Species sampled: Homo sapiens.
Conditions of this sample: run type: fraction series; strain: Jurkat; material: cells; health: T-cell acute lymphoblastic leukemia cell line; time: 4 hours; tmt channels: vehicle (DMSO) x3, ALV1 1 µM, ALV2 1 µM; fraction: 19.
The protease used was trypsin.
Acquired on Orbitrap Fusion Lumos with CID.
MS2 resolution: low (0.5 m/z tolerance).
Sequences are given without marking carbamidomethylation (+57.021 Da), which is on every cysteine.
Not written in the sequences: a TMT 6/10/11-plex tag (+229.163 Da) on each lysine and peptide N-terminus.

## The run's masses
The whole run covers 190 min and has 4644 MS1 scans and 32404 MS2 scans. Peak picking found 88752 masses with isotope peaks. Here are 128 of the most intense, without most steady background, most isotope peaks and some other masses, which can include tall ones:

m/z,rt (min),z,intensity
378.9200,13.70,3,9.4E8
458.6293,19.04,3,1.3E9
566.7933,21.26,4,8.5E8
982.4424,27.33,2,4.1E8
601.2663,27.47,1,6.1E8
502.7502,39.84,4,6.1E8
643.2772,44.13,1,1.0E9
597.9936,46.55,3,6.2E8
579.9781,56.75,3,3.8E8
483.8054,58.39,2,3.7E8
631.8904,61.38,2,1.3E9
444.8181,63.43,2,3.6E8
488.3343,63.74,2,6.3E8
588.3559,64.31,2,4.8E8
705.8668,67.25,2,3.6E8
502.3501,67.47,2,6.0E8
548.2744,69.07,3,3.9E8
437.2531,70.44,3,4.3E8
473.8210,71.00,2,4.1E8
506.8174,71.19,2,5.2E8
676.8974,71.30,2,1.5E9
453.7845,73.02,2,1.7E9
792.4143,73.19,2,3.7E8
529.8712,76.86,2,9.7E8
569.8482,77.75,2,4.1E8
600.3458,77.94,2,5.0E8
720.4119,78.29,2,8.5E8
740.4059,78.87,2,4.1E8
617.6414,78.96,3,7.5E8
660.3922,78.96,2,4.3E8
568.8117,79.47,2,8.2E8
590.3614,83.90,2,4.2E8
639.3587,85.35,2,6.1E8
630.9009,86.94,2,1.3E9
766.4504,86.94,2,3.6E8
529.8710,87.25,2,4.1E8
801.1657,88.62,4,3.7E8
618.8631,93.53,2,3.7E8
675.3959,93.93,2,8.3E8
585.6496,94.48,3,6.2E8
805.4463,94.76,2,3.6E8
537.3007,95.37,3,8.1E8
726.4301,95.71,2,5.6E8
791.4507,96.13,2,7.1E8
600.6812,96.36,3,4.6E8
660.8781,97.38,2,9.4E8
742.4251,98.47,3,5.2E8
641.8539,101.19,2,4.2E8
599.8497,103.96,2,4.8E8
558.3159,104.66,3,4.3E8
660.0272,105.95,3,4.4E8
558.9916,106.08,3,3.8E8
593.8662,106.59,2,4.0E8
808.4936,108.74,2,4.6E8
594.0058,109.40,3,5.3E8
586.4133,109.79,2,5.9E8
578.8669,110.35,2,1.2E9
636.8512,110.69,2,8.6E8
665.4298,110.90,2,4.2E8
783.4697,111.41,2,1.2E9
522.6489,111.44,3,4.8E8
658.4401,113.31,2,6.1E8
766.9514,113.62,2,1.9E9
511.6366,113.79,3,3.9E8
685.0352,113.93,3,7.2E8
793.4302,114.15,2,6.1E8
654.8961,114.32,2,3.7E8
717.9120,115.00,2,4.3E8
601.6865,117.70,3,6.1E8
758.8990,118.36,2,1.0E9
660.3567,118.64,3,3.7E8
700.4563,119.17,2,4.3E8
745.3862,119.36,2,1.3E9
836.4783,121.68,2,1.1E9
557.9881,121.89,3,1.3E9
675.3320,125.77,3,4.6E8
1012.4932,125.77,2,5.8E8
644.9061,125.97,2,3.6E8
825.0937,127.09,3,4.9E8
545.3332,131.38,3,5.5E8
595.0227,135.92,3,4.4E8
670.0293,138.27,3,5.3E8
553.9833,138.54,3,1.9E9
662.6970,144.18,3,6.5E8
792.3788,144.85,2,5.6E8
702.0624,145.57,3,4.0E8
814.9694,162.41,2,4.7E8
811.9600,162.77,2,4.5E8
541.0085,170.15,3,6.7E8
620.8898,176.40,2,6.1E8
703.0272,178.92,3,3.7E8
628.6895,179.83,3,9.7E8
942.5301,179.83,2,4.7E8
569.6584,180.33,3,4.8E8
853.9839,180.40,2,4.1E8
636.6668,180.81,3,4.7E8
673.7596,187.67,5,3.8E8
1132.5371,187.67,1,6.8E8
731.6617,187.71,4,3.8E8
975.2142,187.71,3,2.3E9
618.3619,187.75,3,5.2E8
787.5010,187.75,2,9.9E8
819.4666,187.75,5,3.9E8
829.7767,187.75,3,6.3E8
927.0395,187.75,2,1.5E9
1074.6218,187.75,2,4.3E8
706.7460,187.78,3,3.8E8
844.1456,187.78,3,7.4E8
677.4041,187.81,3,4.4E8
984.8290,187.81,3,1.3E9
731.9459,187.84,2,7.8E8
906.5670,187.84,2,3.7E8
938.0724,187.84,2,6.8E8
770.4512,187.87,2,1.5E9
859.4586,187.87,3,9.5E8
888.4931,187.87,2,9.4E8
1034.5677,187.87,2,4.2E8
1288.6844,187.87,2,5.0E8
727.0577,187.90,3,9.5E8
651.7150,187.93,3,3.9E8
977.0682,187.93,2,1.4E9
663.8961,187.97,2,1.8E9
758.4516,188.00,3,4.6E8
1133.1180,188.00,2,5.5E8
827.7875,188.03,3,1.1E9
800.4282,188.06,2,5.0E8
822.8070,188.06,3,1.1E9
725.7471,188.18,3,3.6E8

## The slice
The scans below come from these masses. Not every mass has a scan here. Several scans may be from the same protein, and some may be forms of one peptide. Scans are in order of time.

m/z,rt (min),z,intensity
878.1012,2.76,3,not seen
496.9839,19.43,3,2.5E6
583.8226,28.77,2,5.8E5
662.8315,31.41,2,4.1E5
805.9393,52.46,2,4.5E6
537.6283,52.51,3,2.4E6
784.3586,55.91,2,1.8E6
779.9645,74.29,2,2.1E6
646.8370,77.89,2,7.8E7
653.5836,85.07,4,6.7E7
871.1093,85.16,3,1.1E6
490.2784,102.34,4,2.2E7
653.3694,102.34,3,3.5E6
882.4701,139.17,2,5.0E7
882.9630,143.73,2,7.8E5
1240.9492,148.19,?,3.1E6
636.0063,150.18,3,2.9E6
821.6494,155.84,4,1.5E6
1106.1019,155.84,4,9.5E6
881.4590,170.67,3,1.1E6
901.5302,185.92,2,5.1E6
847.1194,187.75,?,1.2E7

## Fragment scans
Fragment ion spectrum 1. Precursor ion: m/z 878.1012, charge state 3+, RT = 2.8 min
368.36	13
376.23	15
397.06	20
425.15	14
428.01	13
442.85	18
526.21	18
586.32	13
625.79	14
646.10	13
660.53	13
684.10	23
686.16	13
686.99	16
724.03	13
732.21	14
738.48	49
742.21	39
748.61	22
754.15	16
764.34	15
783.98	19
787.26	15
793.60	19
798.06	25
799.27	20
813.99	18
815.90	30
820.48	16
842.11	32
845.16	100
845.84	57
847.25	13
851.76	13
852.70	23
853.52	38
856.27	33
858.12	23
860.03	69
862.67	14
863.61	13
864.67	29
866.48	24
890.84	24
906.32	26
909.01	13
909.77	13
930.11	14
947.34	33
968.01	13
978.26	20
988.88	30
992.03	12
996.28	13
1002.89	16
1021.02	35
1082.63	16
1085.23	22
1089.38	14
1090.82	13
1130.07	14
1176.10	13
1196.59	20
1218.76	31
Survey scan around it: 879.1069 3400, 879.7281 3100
Top candidate: unknown

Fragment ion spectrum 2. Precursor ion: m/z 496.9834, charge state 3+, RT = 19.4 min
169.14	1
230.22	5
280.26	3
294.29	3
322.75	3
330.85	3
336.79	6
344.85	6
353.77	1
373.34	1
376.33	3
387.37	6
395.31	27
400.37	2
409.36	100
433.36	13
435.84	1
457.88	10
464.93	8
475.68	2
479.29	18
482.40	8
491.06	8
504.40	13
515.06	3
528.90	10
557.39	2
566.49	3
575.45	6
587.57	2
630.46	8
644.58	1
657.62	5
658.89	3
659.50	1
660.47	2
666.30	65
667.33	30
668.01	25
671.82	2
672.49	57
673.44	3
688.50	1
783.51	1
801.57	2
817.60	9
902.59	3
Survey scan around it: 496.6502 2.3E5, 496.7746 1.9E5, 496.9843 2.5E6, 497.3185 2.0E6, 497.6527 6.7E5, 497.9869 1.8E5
Top candidate: KTEPAAGK
Match confidence: confident, 99%
Could also be: nothing close
From: CLK4-associating serine/arginine rich protein (CLASRP, Q8N2M8)
Peak annotations: b3^2+ at 409.36; y5 at 672.49; y2 at 433.36; y3 at 504.40; b6^2+ at 528.90; b4^2+ at 457.88; b3 at 817.60; y4 at 575.45; b2^2+ at 344.85; y5^2+ at 336.79; y5 M+1 at 673.44; b1^2+ at 294.29; y1 at 376.33; y7 at 902.59; b7^2+ at 557.39; y6 at 801.57; b1 at 587.57; b2 at 688.50

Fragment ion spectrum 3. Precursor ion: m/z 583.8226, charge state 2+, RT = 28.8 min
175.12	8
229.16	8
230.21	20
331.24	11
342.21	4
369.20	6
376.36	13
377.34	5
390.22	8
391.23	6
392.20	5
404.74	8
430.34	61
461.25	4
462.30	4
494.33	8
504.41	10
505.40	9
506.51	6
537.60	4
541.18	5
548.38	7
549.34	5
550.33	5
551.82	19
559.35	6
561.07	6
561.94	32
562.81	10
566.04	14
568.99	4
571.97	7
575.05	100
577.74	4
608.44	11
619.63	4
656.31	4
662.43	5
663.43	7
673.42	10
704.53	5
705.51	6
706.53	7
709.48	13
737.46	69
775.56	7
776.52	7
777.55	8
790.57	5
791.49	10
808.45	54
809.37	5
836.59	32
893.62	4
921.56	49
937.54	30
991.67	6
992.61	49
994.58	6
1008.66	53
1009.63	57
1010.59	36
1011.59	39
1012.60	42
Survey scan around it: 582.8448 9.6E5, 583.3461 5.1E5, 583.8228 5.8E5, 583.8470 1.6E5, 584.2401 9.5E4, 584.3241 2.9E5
Top candidate: TYNEALAR
Match confidence: confident, 99%
Could also be: nothing close
From: Protein unc-13 homolog D (UNC13D, Q70J99)
Peak annotations: precursor-H2O^2+ at 575.05; b4 at 737.46; y4 at 430.34; b5 at 808.45; b7 at 992.61; b6 at 921.56; y7 at 836.59; a4 at 709.48; b3 at 608.44; b1 at 331.24; b5-NH3 at 791.49; y6 at 673.42; b2 at 494.33; y1 at 175.12; y2-NH3 at 229.16; y5 at 559.35; b5 M+1 at 809.37; b5-H2O at 790.57; y3-NH3 at 342.21; y6-NH3 at 656.31

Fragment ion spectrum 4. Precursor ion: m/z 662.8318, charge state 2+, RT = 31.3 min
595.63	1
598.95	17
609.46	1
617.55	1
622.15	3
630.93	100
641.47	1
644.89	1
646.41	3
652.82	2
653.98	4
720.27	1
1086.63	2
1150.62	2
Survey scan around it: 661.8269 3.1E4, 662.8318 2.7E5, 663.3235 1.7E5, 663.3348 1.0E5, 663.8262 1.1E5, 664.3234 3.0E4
Top candidate: M[Oxidation]NGM[Oxidation]LLNDR
Match confidence: possible, 60%
Could also be: nothing close
From: Polyadenylate-binding protein 4 (PABPC4, Q13310) (or a close relative), if the peptide is right
Peak annotations: precursor-H2O^2+ at 653.98; b8 at 1150.62

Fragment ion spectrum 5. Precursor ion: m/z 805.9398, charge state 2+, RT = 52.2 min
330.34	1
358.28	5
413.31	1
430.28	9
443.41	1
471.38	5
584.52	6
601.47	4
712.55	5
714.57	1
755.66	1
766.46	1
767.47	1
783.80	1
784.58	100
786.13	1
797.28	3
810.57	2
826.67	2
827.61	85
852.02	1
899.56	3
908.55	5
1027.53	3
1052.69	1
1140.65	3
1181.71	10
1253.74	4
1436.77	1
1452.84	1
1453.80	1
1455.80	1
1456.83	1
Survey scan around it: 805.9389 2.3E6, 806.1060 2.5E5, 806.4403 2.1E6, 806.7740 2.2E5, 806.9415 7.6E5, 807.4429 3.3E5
Top candidate: QLLQDPQEPSAR
Match confidence: confident, 99%
Could also be: nothing close
From: rRNA methyltransferase 1, mitochondrial (MRM1, Q6IN84)
Peak annotations: y7 at 784.58; b5 at 827.61; b8 at 1181.71; y4 at 430.28; b3 at 584.52; b2 at 471.38; b4 at 712.55; b1 at 358.28; y11 at 1253.74; y10 at 1140.65; precursor-H2O^2+ at 797.28; y9 at 1027.53; y8 at 899.56; b5-NH3 at 810.57; b7 at 1052.69; a1 at 330.34; y7-H2O at 766.46; a2 at 443.41

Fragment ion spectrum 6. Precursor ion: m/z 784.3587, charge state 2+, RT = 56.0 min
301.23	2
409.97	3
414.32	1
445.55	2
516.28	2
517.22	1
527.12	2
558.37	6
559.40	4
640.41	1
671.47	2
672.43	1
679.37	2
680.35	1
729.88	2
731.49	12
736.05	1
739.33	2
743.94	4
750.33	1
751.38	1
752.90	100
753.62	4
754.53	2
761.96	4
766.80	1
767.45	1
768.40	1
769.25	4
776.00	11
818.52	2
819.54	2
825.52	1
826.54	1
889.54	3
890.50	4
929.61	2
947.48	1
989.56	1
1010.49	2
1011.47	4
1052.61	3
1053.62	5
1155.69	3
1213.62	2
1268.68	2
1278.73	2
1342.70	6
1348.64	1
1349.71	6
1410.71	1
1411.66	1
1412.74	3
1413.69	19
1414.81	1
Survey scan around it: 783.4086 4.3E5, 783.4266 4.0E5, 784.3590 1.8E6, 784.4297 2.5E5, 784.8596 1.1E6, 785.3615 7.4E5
Top candidate: AAADLM[Oxidation]AYCEAH
Match confidence: probable, 90%
Could also be: nothing close
From: Guanine nucleotide-binding protein G(I)/G(S)/G(O) subunit gamma-2 (GNG2, P59768)
Peak annotations: b4 at 558.37; b7 at 889.54; b11 at 1412.74; b8 at 1052.61; b5 at 671.47; y4 at 516.28; y8 at 1010.49; b6 at 818.52; y5 at 679.37; b5 M+1 at 672.43

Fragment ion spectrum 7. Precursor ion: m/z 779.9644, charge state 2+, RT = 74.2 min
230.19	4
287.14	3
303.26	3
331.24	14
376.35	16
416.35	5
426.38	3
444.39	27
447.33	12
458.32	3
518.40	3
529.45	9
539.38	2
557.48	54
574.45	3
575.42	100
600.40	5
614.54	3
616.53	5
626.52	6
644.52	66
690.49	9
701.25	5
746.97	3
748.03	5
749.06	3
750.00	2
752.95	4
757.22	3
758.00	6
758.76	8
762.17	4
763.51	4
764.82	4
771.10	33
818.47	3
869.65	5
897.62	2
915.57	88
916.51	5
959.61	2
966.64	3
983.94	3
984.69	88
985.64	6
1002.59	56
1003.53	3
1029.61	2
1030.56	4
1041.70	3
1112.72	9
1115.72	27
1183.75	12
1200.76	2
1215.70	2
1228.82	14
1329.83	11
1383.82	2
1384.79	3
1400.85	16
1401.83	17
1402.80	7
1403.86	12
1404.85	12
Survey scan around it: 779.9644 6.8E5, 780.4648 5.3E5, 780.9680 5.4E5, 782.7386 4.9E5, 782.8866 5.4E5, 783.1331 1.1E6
Top candidate: TLLSPQDGAAK
Match confidence: confident, 99%
Could also be: nothing close
From: Intraflagellar transport protein 172 homolog (IFT172, Q9UG01)
Peak annotations: y4 at 575.42; y7 at 915.57; b7 at 984.69; b4 at 644.52; y8 at 1002.59; b3 at 557.48; precursor-H2O^2+ at 771.10; b2 at 444.39; y9 at 1115.72; y1 at 376.35; y10 at 1228.82; b1 at 331.24; b10 at 1183.75; y2 at 447.33; b9 at 1112.72; a3 at 529.45; y5 at 690.49; b4-H2O at 626.52; a2 at 416.35; b6 at 869.65; y7 M+1 at 916.51; a4 at 616.53; b2-H2O at 426.38; y8 M+1 at 1003.53; b7-H2O at 966.64; a1 at 303.26; b8 at 1041.70; y6 at 818.47; y3 at 518.40; y7^2+ at 458.32; y7-H2O at 897.62; b3-H2O at 539.38

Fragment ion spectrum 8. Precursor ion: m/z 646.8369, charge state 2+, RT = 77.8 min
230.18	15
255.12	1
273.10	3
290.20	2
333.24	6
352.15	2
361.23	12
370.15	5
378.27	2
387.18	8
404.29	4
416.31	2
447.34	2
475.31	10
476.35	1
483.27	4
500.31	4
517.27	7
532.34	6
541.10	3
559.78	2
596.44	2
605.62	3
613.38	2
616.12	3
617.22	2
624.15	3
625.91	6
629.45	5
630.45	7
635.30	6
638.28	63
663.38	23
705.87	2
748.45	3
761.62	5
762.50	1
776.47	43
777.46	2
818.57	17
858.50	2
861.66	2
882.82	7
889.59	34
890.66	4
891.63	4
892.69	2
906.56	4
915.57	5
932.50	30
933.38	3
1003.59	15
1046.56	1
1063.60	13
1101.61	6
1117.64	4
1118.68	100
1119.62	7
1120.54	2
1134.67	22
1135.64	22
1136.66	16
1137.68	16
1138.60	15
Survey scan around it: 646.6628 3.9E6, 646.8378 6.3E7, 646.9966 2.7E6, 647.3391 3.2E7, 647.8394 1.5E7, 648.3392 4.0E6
Top candidate: MNGMLLNDR
Match confidence: confident, 99%
Could also be: nothing close
From: Polyadenylate-binding protein 4 (PABPC4, Q13310) (or a close relative)
Peak annotations: b8 at 1118.68; precursor-H2O^2+ at 638.28; b5 at 776.47; b6 at 889.59; y8 at 932.50; b4 at 663.38; y7 at 818.57; b7 at 1003.59; b1 at 361.23; b2 at 475.31; y3-NH3 at 387.18; y5 at 630.45; y4 at 517.27; b8 M+1 at 1119.62; b3 at 532.34; b8-NH3 at 1101.61; a1 at 333.24; y8-NH3 at 915.57; y3 at 404.29; b6 M+1 at 890.66; y4-NH3 at 500.31; y2-NH3 at 273.10; a5 at 748.45; y8 M+1 at 933.38; b5 M+1 at 777.46; y5-NH3 at 613.38; y2 at 290.20; a2 at 447.34; b2 M+1 at 476.35

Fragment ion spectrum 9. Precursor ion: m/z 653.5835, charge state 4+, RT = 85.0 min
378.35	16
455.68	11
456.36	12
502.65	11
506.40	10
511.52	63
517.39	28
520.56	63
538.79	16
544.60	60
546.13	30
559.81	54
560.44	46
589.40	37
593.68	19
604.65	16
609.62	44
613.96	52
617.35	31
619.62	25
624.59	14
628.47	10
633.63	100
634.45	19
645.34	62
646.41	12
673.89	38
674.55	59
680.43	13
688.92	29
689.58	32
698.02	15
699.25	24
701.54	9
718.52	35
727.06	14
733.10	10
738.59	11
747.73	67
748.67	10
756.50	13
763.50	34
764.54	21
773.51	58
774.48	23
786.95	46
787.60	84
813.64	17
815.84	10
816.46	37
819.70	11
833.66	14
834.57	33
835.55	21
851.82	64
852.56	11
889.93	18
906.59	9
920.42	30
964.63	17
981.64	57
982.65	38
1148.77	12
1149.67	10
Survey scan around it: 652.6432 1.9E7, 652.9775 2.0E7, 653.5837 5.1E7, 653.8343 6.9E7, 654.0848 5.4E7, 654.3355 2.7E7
Top candidate: YLQEAFHVEPEEHQQTLQR
Match confidence: confident, 99%
Could also be: nothing close
From: Protein unc-13 homolog D (UNC13D, Q70J99)
Peak annotations: y10^2+ at 633.63; y12^2+ at 747.73; b12^2+ at 851.82; y8^2+ at 520.56; y5 at 645.34; y13^3+ at 544.60; y6 at 773.51; b6 at 981.64; b7^2+ at 559.81; b13^3+ at 613.96; b11^2+ at 786.95; b8^2+ at 609.62; b9^2+ at 673.89; b6 M+1 at 982.65; b4 at 763.50; b5 at 834.57; b13^2+ at 920.42; y4 at 517.39; y6 M+1 at 774.48; b5 M+1 at 835.55; b4 M+1 at 764.54; y14^3+ at 593.68; y11^2+ at 698.02; y6-NH3 at 756.50; y5 M+1 at 646.41; y12-H2O^2+ at 738.59; b2 at 506.40; b16^3+ at 733.10; y13^2+ at 815.84

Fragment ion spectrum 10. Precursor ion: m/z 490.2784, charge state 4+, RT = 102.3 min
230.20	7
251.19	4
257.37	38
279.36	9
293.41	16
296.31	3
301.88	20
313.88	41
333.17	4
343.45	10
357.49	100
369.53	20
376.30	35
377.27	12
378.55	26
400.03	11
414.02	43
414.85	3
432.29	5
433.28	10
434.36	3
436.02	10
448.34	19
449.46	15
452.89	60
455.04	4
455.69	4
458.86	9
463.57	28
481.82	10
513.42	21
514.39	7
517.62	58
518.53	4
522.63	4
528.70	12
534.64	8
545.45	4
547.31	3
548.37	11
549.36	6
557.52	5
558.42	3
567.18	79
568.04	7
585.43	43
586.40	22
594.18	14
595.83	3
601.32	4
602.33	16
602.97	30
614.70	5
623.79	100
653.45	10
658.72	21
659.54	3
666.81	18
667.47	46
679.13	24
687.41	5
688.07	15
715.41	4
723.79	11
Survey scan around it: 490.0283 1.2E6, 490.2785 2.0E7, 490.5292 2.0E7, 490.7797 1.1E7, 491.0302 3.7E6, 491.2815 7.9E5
Top candidate: FAHQLVYDELHK
Match confidence: confident, 99%
Could also be: nothing close
From: Muskelin (MKLN1, Q9UL63)
Peak annotations: b4^2+ at 357.49; y8^2+ at 623.79; y7^2+ at 567.18; y6^2+ at 517.62; b3 at 585.43; b5^2+ at 414.02; y3^2+ at 313.88; y2^2+ at 257.37; y1 at 376.30; b6^2+ at 463.57; y7^3+ or y4^2+ at 378.55; b3 M+1 at 586.40; y2 at 513.42; b2 at 448.34; b9^2+ at 666.81; b8^2+ at 602.33; b3^2+ at 293.41; b10^2+ at 723.79; y5^2+ at 436.02; y9^3+ at 458.86; y2 M+1 at 514.39; y9^2+ at 687.41

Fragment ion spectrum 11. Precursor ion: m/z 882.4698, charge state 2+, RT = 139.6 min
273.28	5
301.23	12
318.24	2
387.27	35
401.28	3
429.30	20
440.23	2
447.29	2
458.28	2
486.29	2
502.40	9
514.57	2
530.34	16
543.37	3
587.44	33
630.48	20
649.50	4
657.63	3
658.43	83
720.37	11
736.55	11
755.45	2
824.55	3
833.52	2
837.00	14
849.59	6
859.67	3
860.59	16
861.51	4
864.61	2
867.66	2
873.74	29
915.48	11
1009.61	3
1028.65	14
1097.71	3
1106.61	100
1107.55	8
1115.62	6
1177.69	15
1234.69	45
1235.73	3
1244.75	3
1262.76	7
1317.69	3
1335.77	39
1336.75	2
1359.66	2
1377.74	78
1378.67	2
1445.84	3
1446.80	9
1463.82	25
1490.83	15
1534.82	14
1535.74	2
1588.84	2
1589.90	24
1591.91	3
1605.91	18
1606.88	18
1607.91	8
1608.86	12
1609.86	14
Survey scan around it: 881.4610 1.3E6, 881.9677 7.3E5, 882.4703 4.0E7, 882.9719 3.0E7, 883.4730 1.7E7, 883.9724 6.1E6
Top candidate: AQTGAPCLSFDIVR
Match confidence: confident, 99%
Could also be: nothing close
From: Glutamate-rich WD repeat-containing protein 1 (GRWD1, Q9BQ67)
Peak annotations: y9 at 1106.61; b5 at 658.43; b11 at 1377.74; y11 at 1234.69; y12 at 1335.77; y3 at 387.27; b4 at 587.44; precursor-H2O^2+ at 873.74; y13 at 1463.82; b13 at 1589.90; b2 at 429.30; a5 at 630.48; b3 at 530.34; b12 at 1490.83; y10 at 1177.69; b8 at 1028.65; b1 at 301.23; y6 at 736.55; b7 at 915.48; y13-NH3 at 1446.80; y4 or a3 at 502.40; y9 M+1 at 1107.55; b10 at 1262.76; b9 at 1115.62; y7 at 849.59; a1 at 273.28; y5 at 649.50; a2 at 401.28; y13-H2O at 1445.84; y8 at 1009.61; y11 M+1 at 1235.73; y12-H2O at 1317.69; b9-H2O at 1097.71; b10-H2O at 1244.75; b11 M+1 at 1378.67; b6 at 755.45; b11-H2O at 1359.66; y12 M+1 at 1336.75

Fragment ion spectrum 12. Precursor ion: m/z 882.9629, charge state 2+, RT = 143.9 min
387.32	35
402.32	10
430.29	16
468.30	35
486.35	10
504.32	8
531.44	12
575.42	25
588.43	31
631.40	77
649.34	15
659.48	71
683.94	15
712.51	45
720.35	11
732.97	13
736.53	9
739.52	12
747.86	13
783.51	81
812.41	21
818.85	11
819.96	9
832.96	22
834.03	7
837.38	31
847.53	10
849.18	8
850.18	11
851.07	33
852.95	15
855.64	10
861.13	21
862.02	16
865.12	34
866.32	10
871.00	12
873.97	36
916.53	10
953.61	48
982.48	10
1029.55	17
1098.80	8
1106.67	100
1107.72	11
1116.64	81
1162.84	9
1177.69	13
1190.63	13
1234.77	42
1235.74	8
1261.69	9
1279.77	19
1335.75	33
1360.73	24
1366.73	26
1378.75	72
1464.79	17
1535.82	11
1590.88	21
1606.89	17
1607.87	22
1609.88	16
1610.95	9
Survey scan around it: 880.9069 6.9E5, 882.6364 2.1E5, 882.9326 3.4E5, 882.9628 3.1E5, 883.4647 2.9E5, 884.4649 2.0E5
Compared with scan 11, the neutral mass is about 0.99 Da heavier. Shared peaks include that scan's y3, y5, y6, y9, y10, y11 and y12.
Top candidate: AQ[Deamidated]TGAPCLSFDIVR
Match confidence: confident, 99%
Could also be: nothing close
From: Glutamate-rich WD repeat-containing protein 1 (GRWD1, Q9BQ67)
Peak annotations: y9 at 1106.67; b9 at 1116.64; a5 or y5-H2O at 631.40; b11 at 1378.75; b5 at 659.48; y11 at 1234.77; precursor-H2O^2+ at 873.97; y3 at 387.32; y12 at 1335.75; b4 at 588.43; b11-H2O at 1360.73; b13 at 1590.88; y13 at 1464.79; b8 at 1029.55; b2 at 430.29; y5 at 649.34; y10 at 1177.69; y13^2+ at 732.97; b3 at 531.44; b6-NH3 at 739.52; y9 M+1 at 1107.72; b7 at 916.53; a2 at 402.32; y6 at 736.53; b9-H2O at 1098.80

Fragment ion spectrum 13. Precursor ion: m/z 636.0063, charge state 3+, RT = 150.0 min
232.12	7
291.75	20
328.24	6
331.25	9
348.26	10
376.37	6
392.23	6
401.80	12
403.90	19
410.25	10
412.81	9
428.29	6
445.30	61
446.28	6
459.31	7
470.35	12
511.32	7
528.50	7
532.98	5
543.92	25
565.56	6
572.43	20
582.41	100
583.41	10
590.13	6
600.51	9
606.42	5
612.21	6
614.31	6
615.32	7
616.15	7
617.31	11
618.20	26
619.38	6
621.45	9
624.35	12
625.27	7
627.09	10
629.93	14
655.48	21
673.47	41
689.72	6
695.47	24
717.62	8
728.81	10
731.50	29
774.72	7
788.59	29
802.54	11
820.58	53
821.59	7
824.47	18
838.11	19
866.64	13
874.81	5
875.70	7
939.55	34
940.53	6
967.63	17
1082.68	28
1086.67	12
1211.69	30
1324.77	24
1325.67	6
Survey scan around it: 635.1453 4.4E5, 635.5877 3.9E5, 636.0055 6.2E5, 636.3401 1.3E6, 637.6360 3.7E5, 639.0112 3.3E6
Top candidate: QTLTFFDELHNVGR
Match confidence: confident, 99%
Could also be: nothing close
From: Protein MIS12 homolog (MIS12, Q9H081)
Peak annotations: y5 at 582.41; y4 at 445.30; b5 at 820.58; b4 at 673.47; y8 at 939.55; b8 at 1211.69; b11^2+ at 788.59; b10^2+ at 731.50; b7 at 1082.68; y9^2+ at 543.92; y6 at 695.47; b9 at 1324.77; b4-H2O at 655.48; y5^2+ at 291.75; b3 at 572.43; b12^2+ at 838.11; y7-H2O^2+ at 403.90; y7 at 824.47; b6 at 967.63; b13^2+ at 866.64; y9 at 1086.67; y8^2+ at 470.35; b5-H2O at 802.54; y10^2+ at 617.31; y5 M+1 at 583.41; y6^2+ at 348.26; y3 at 331.25; y7^2+ at 412.81; b2 at 459.31; y2 at 232.12; b5 M+1 at 821.59; b9 M+1 at 1325.67; y4-NH3 at 428.29; y4 M+1 at 446.28; y8 M+1 at 940.53; b8^2+ at 606.42; b7-H2O^2+ at 532.98

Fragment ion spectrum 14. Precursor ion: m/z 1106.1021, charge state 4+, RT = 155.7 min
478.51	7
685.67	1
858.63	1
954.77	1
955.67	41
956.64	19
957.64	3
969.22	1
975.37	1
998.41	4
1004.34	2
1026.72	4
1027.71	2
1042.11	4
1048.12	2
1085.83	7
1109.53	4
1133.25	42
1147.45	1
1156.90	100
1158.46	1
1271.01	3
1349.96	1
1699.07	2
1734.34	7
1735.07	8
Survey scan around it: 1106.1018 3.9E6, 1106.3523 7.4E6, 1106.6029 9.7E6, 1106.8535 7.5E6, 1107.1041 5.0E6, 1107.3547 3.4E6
Top candidate: SPHPAIQPLQAPQPAVHVQGQEPLTASMLAAAPPQEQK
Match confidence: possible, 60%
Could also be: nothing close
From: Polyadenylate-binding protein 4 (PABPC4, Q13310), if the peptide is right
Peak annotations: y6 at 955.67; y6 M+1 at 956.64; a15 at 1735.07; b32^2+ at 1734.34; y6^2+ at 478.51; y7 at 1026.72; b22^2+ at 1271.01; y7 M+1 at 1027.71; y5 at 858.63

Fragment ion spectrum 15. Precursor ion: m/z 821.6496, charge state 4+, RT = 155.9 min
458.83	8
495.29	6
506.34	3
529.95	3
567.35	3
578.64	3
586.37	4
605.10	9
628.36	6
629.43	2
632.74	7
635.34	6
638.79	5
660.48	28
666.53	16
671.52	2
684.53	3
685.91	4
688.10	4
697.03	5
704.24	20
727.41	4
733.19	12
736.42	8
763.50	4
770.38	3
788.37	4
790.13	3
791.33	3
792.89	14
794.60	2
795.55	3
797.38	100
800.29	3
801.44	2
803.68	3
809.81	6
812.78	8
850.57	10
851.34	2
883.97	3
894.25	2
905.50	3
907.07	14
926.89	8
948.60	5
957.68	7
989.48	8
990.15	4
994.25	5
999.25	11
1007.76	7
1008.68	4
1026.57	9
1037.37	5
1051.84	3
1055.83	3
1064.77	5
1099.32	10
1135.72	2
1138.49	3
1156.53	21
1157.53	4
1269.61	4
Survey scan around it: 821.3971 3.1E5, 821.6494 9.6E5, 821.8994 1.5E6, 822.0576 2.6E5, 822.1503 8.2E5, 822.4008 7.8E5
Top candidate: AHLDHIPDYTPPLLTTIS[Phospho]PEQESDER
Match confidence: confident, 98%
Could also be: nothing close
From: CLK4-associating serine/arginine rich protein (CLASRP, Q8N2M8)
Peak annotations: precursor-H3PO4^4+ at 797.38; y9 at 1156.53; b4 at 666.53; b14^2+ at 907.07; y13^2+ at 792.89; b18-H3PO4^3+ at 733.19; b16-H2O^2+ at 999.25; b18-H3PO4^2+ at 1099.32; b13^2+ at 850.57; b14^3+ at 605.10; y8 at 989.48; b15^2+ at 957.68; b17^2+ at 1064.77; y10 at 1269.61; y9 M+1 at 1157.53; y6 at 763.50; y4 at 506.34; y9-H2O at 1138.49

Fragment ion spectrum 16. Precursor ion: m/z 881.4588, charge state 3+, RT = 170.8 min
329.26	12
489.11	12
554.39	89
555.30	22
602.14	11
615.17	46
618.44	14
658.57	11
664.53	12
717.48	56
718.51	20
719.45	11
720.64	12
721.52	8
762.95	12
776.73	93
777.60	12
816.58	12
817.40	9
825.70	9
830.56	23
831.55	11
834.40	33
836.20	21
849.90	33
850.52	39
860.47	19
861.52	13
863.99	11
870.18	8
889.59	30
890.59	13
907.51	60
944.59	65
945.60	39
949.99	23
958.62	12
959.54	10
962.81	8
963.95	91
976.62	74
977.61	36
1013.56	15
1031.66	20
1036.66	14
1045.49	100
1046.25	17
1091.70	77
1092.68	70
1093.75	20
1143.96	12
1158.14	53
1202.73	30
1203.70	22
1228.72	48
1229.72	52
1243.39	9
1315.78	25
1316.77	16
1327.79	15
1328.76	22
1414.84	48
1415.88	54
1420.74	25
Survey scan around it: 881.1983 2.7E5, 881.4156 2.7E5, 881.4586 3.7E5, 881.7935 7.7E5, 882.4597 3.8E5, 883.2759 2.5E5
Top candidate: QMETGLSPEIVHFNLYPQPGR
Match confidence: confident, 99%
Could also be: nothing close
From: Endoplasmic reticulum mannosyl-oligosaccharide 1,2-alpha-mannosidase (MAN1B1, Q9UKM7)
Peak annotations: b16^2+ at 1045.49; b12^2+ at 776.73; b15^2+ at 963.95; y5 at 554.39; y9 at 1091.70; b7 at 976.62; y8 at 944.59; y6 at 717.48; b11 at 1414.84; y10 at 1228.72; y10^2+ at 615.17; y8 M+1 at 945.60; b7 M+1 at 977.61; b13^2+ at 849.90; y14^2+ at 834.40; b6 at 889.59; b9 at 1202.73; b10 at 1315.78; y7 at 830.56; b9 M+1 at 1203.70; y5 M+1 at 555.30; y6 M+1 at 718.51; b10 M+1 at 1316.77; y11 at 1327.79; b3 at 618.44; b6 M+1 at 890.59; y3 at 329.26; b7-H2O at 958.62; y11^2+ at 664.53; b10^2+ at 658.57; y7 M+1 at 831.55; y17^2+ at 962.81

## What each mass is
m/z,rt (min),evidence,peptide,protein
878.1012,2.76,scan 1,no label,-
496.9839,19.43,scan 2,KTEPAAGK,CLASRP
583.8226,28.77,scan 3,TYNEALAR,UNC13D
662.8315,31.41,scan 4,M[Oxidation]NGM[Oxidation]LLNDR (uncertain),"PABPC4 (or a close relative), if the peptide is right"
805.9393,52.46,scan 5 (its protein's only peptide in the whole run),QLLQDPQEPSAR,MRM1 (rests on one peptide)
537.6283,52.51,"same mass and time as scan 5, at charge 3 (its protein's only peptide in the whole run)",QLLQDPQEPSAR,MRM1 (rests on one peptide)
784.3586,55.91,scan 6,AAADLM[Oxidation]AYCEAH,GNG2
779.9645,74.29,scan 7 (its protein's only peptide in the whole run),TLLSPQDGAAK,IFT172 (rests on one peptide)
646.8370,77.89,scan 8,MNGMLLNDR,PABPC4 (or a close relative)
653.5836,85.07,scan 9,YLQEAFHVEPEEHQQTLQR,UNC13D
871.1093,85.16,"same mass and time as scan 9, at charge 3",YLQEAFHVEPEEHQQTLQR,UNC13D
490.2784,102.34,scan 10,FAHQLVYDELHK,MKLN1
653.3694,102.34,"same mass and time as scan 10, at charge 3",FAHQLVYDELHK,MKLN1
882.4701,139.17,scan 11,AQTGAPCLSFDIVR,GRWD1
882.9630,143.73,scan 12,AQ[Deamidated]TGAPCLSFDIVR,GRWD1
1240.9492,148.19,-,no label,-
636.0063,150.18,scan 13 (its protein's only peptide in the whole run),QTLTFFDELHNVGR,MIS12 (rests on one peptide)
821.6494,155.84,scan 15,AHLDHIPDYTPPLLTTIS[Phospho]PEQESDER,CLASRP
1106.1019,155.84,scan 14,SPHPAIQPLQAPQPAVHVQGQEPLTASMLAAAPPQEQK (uncertain),"PABPC4, if the peptide is right"
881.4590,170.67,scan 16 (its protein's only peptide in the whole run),QMETGLSPEIVHFNLYPQPGR,MAN1B1 (rests on one peptide)
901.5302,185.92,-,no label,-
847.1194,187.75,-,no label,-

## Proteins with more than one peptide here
- Scans 2 and 15: 2 peptides of CLK4-associating serine/arginine rich protein (CLASRP, Q8N2M8). These scans cover residues 84-109 and 556-563 of its 674 residues.
- Scans 3 and 9: 2 peptides of Protein unc-13 homolog D (UNC13D, Q70J99). These scans cover residues 84-102 and 600-607 of its 1090 residues.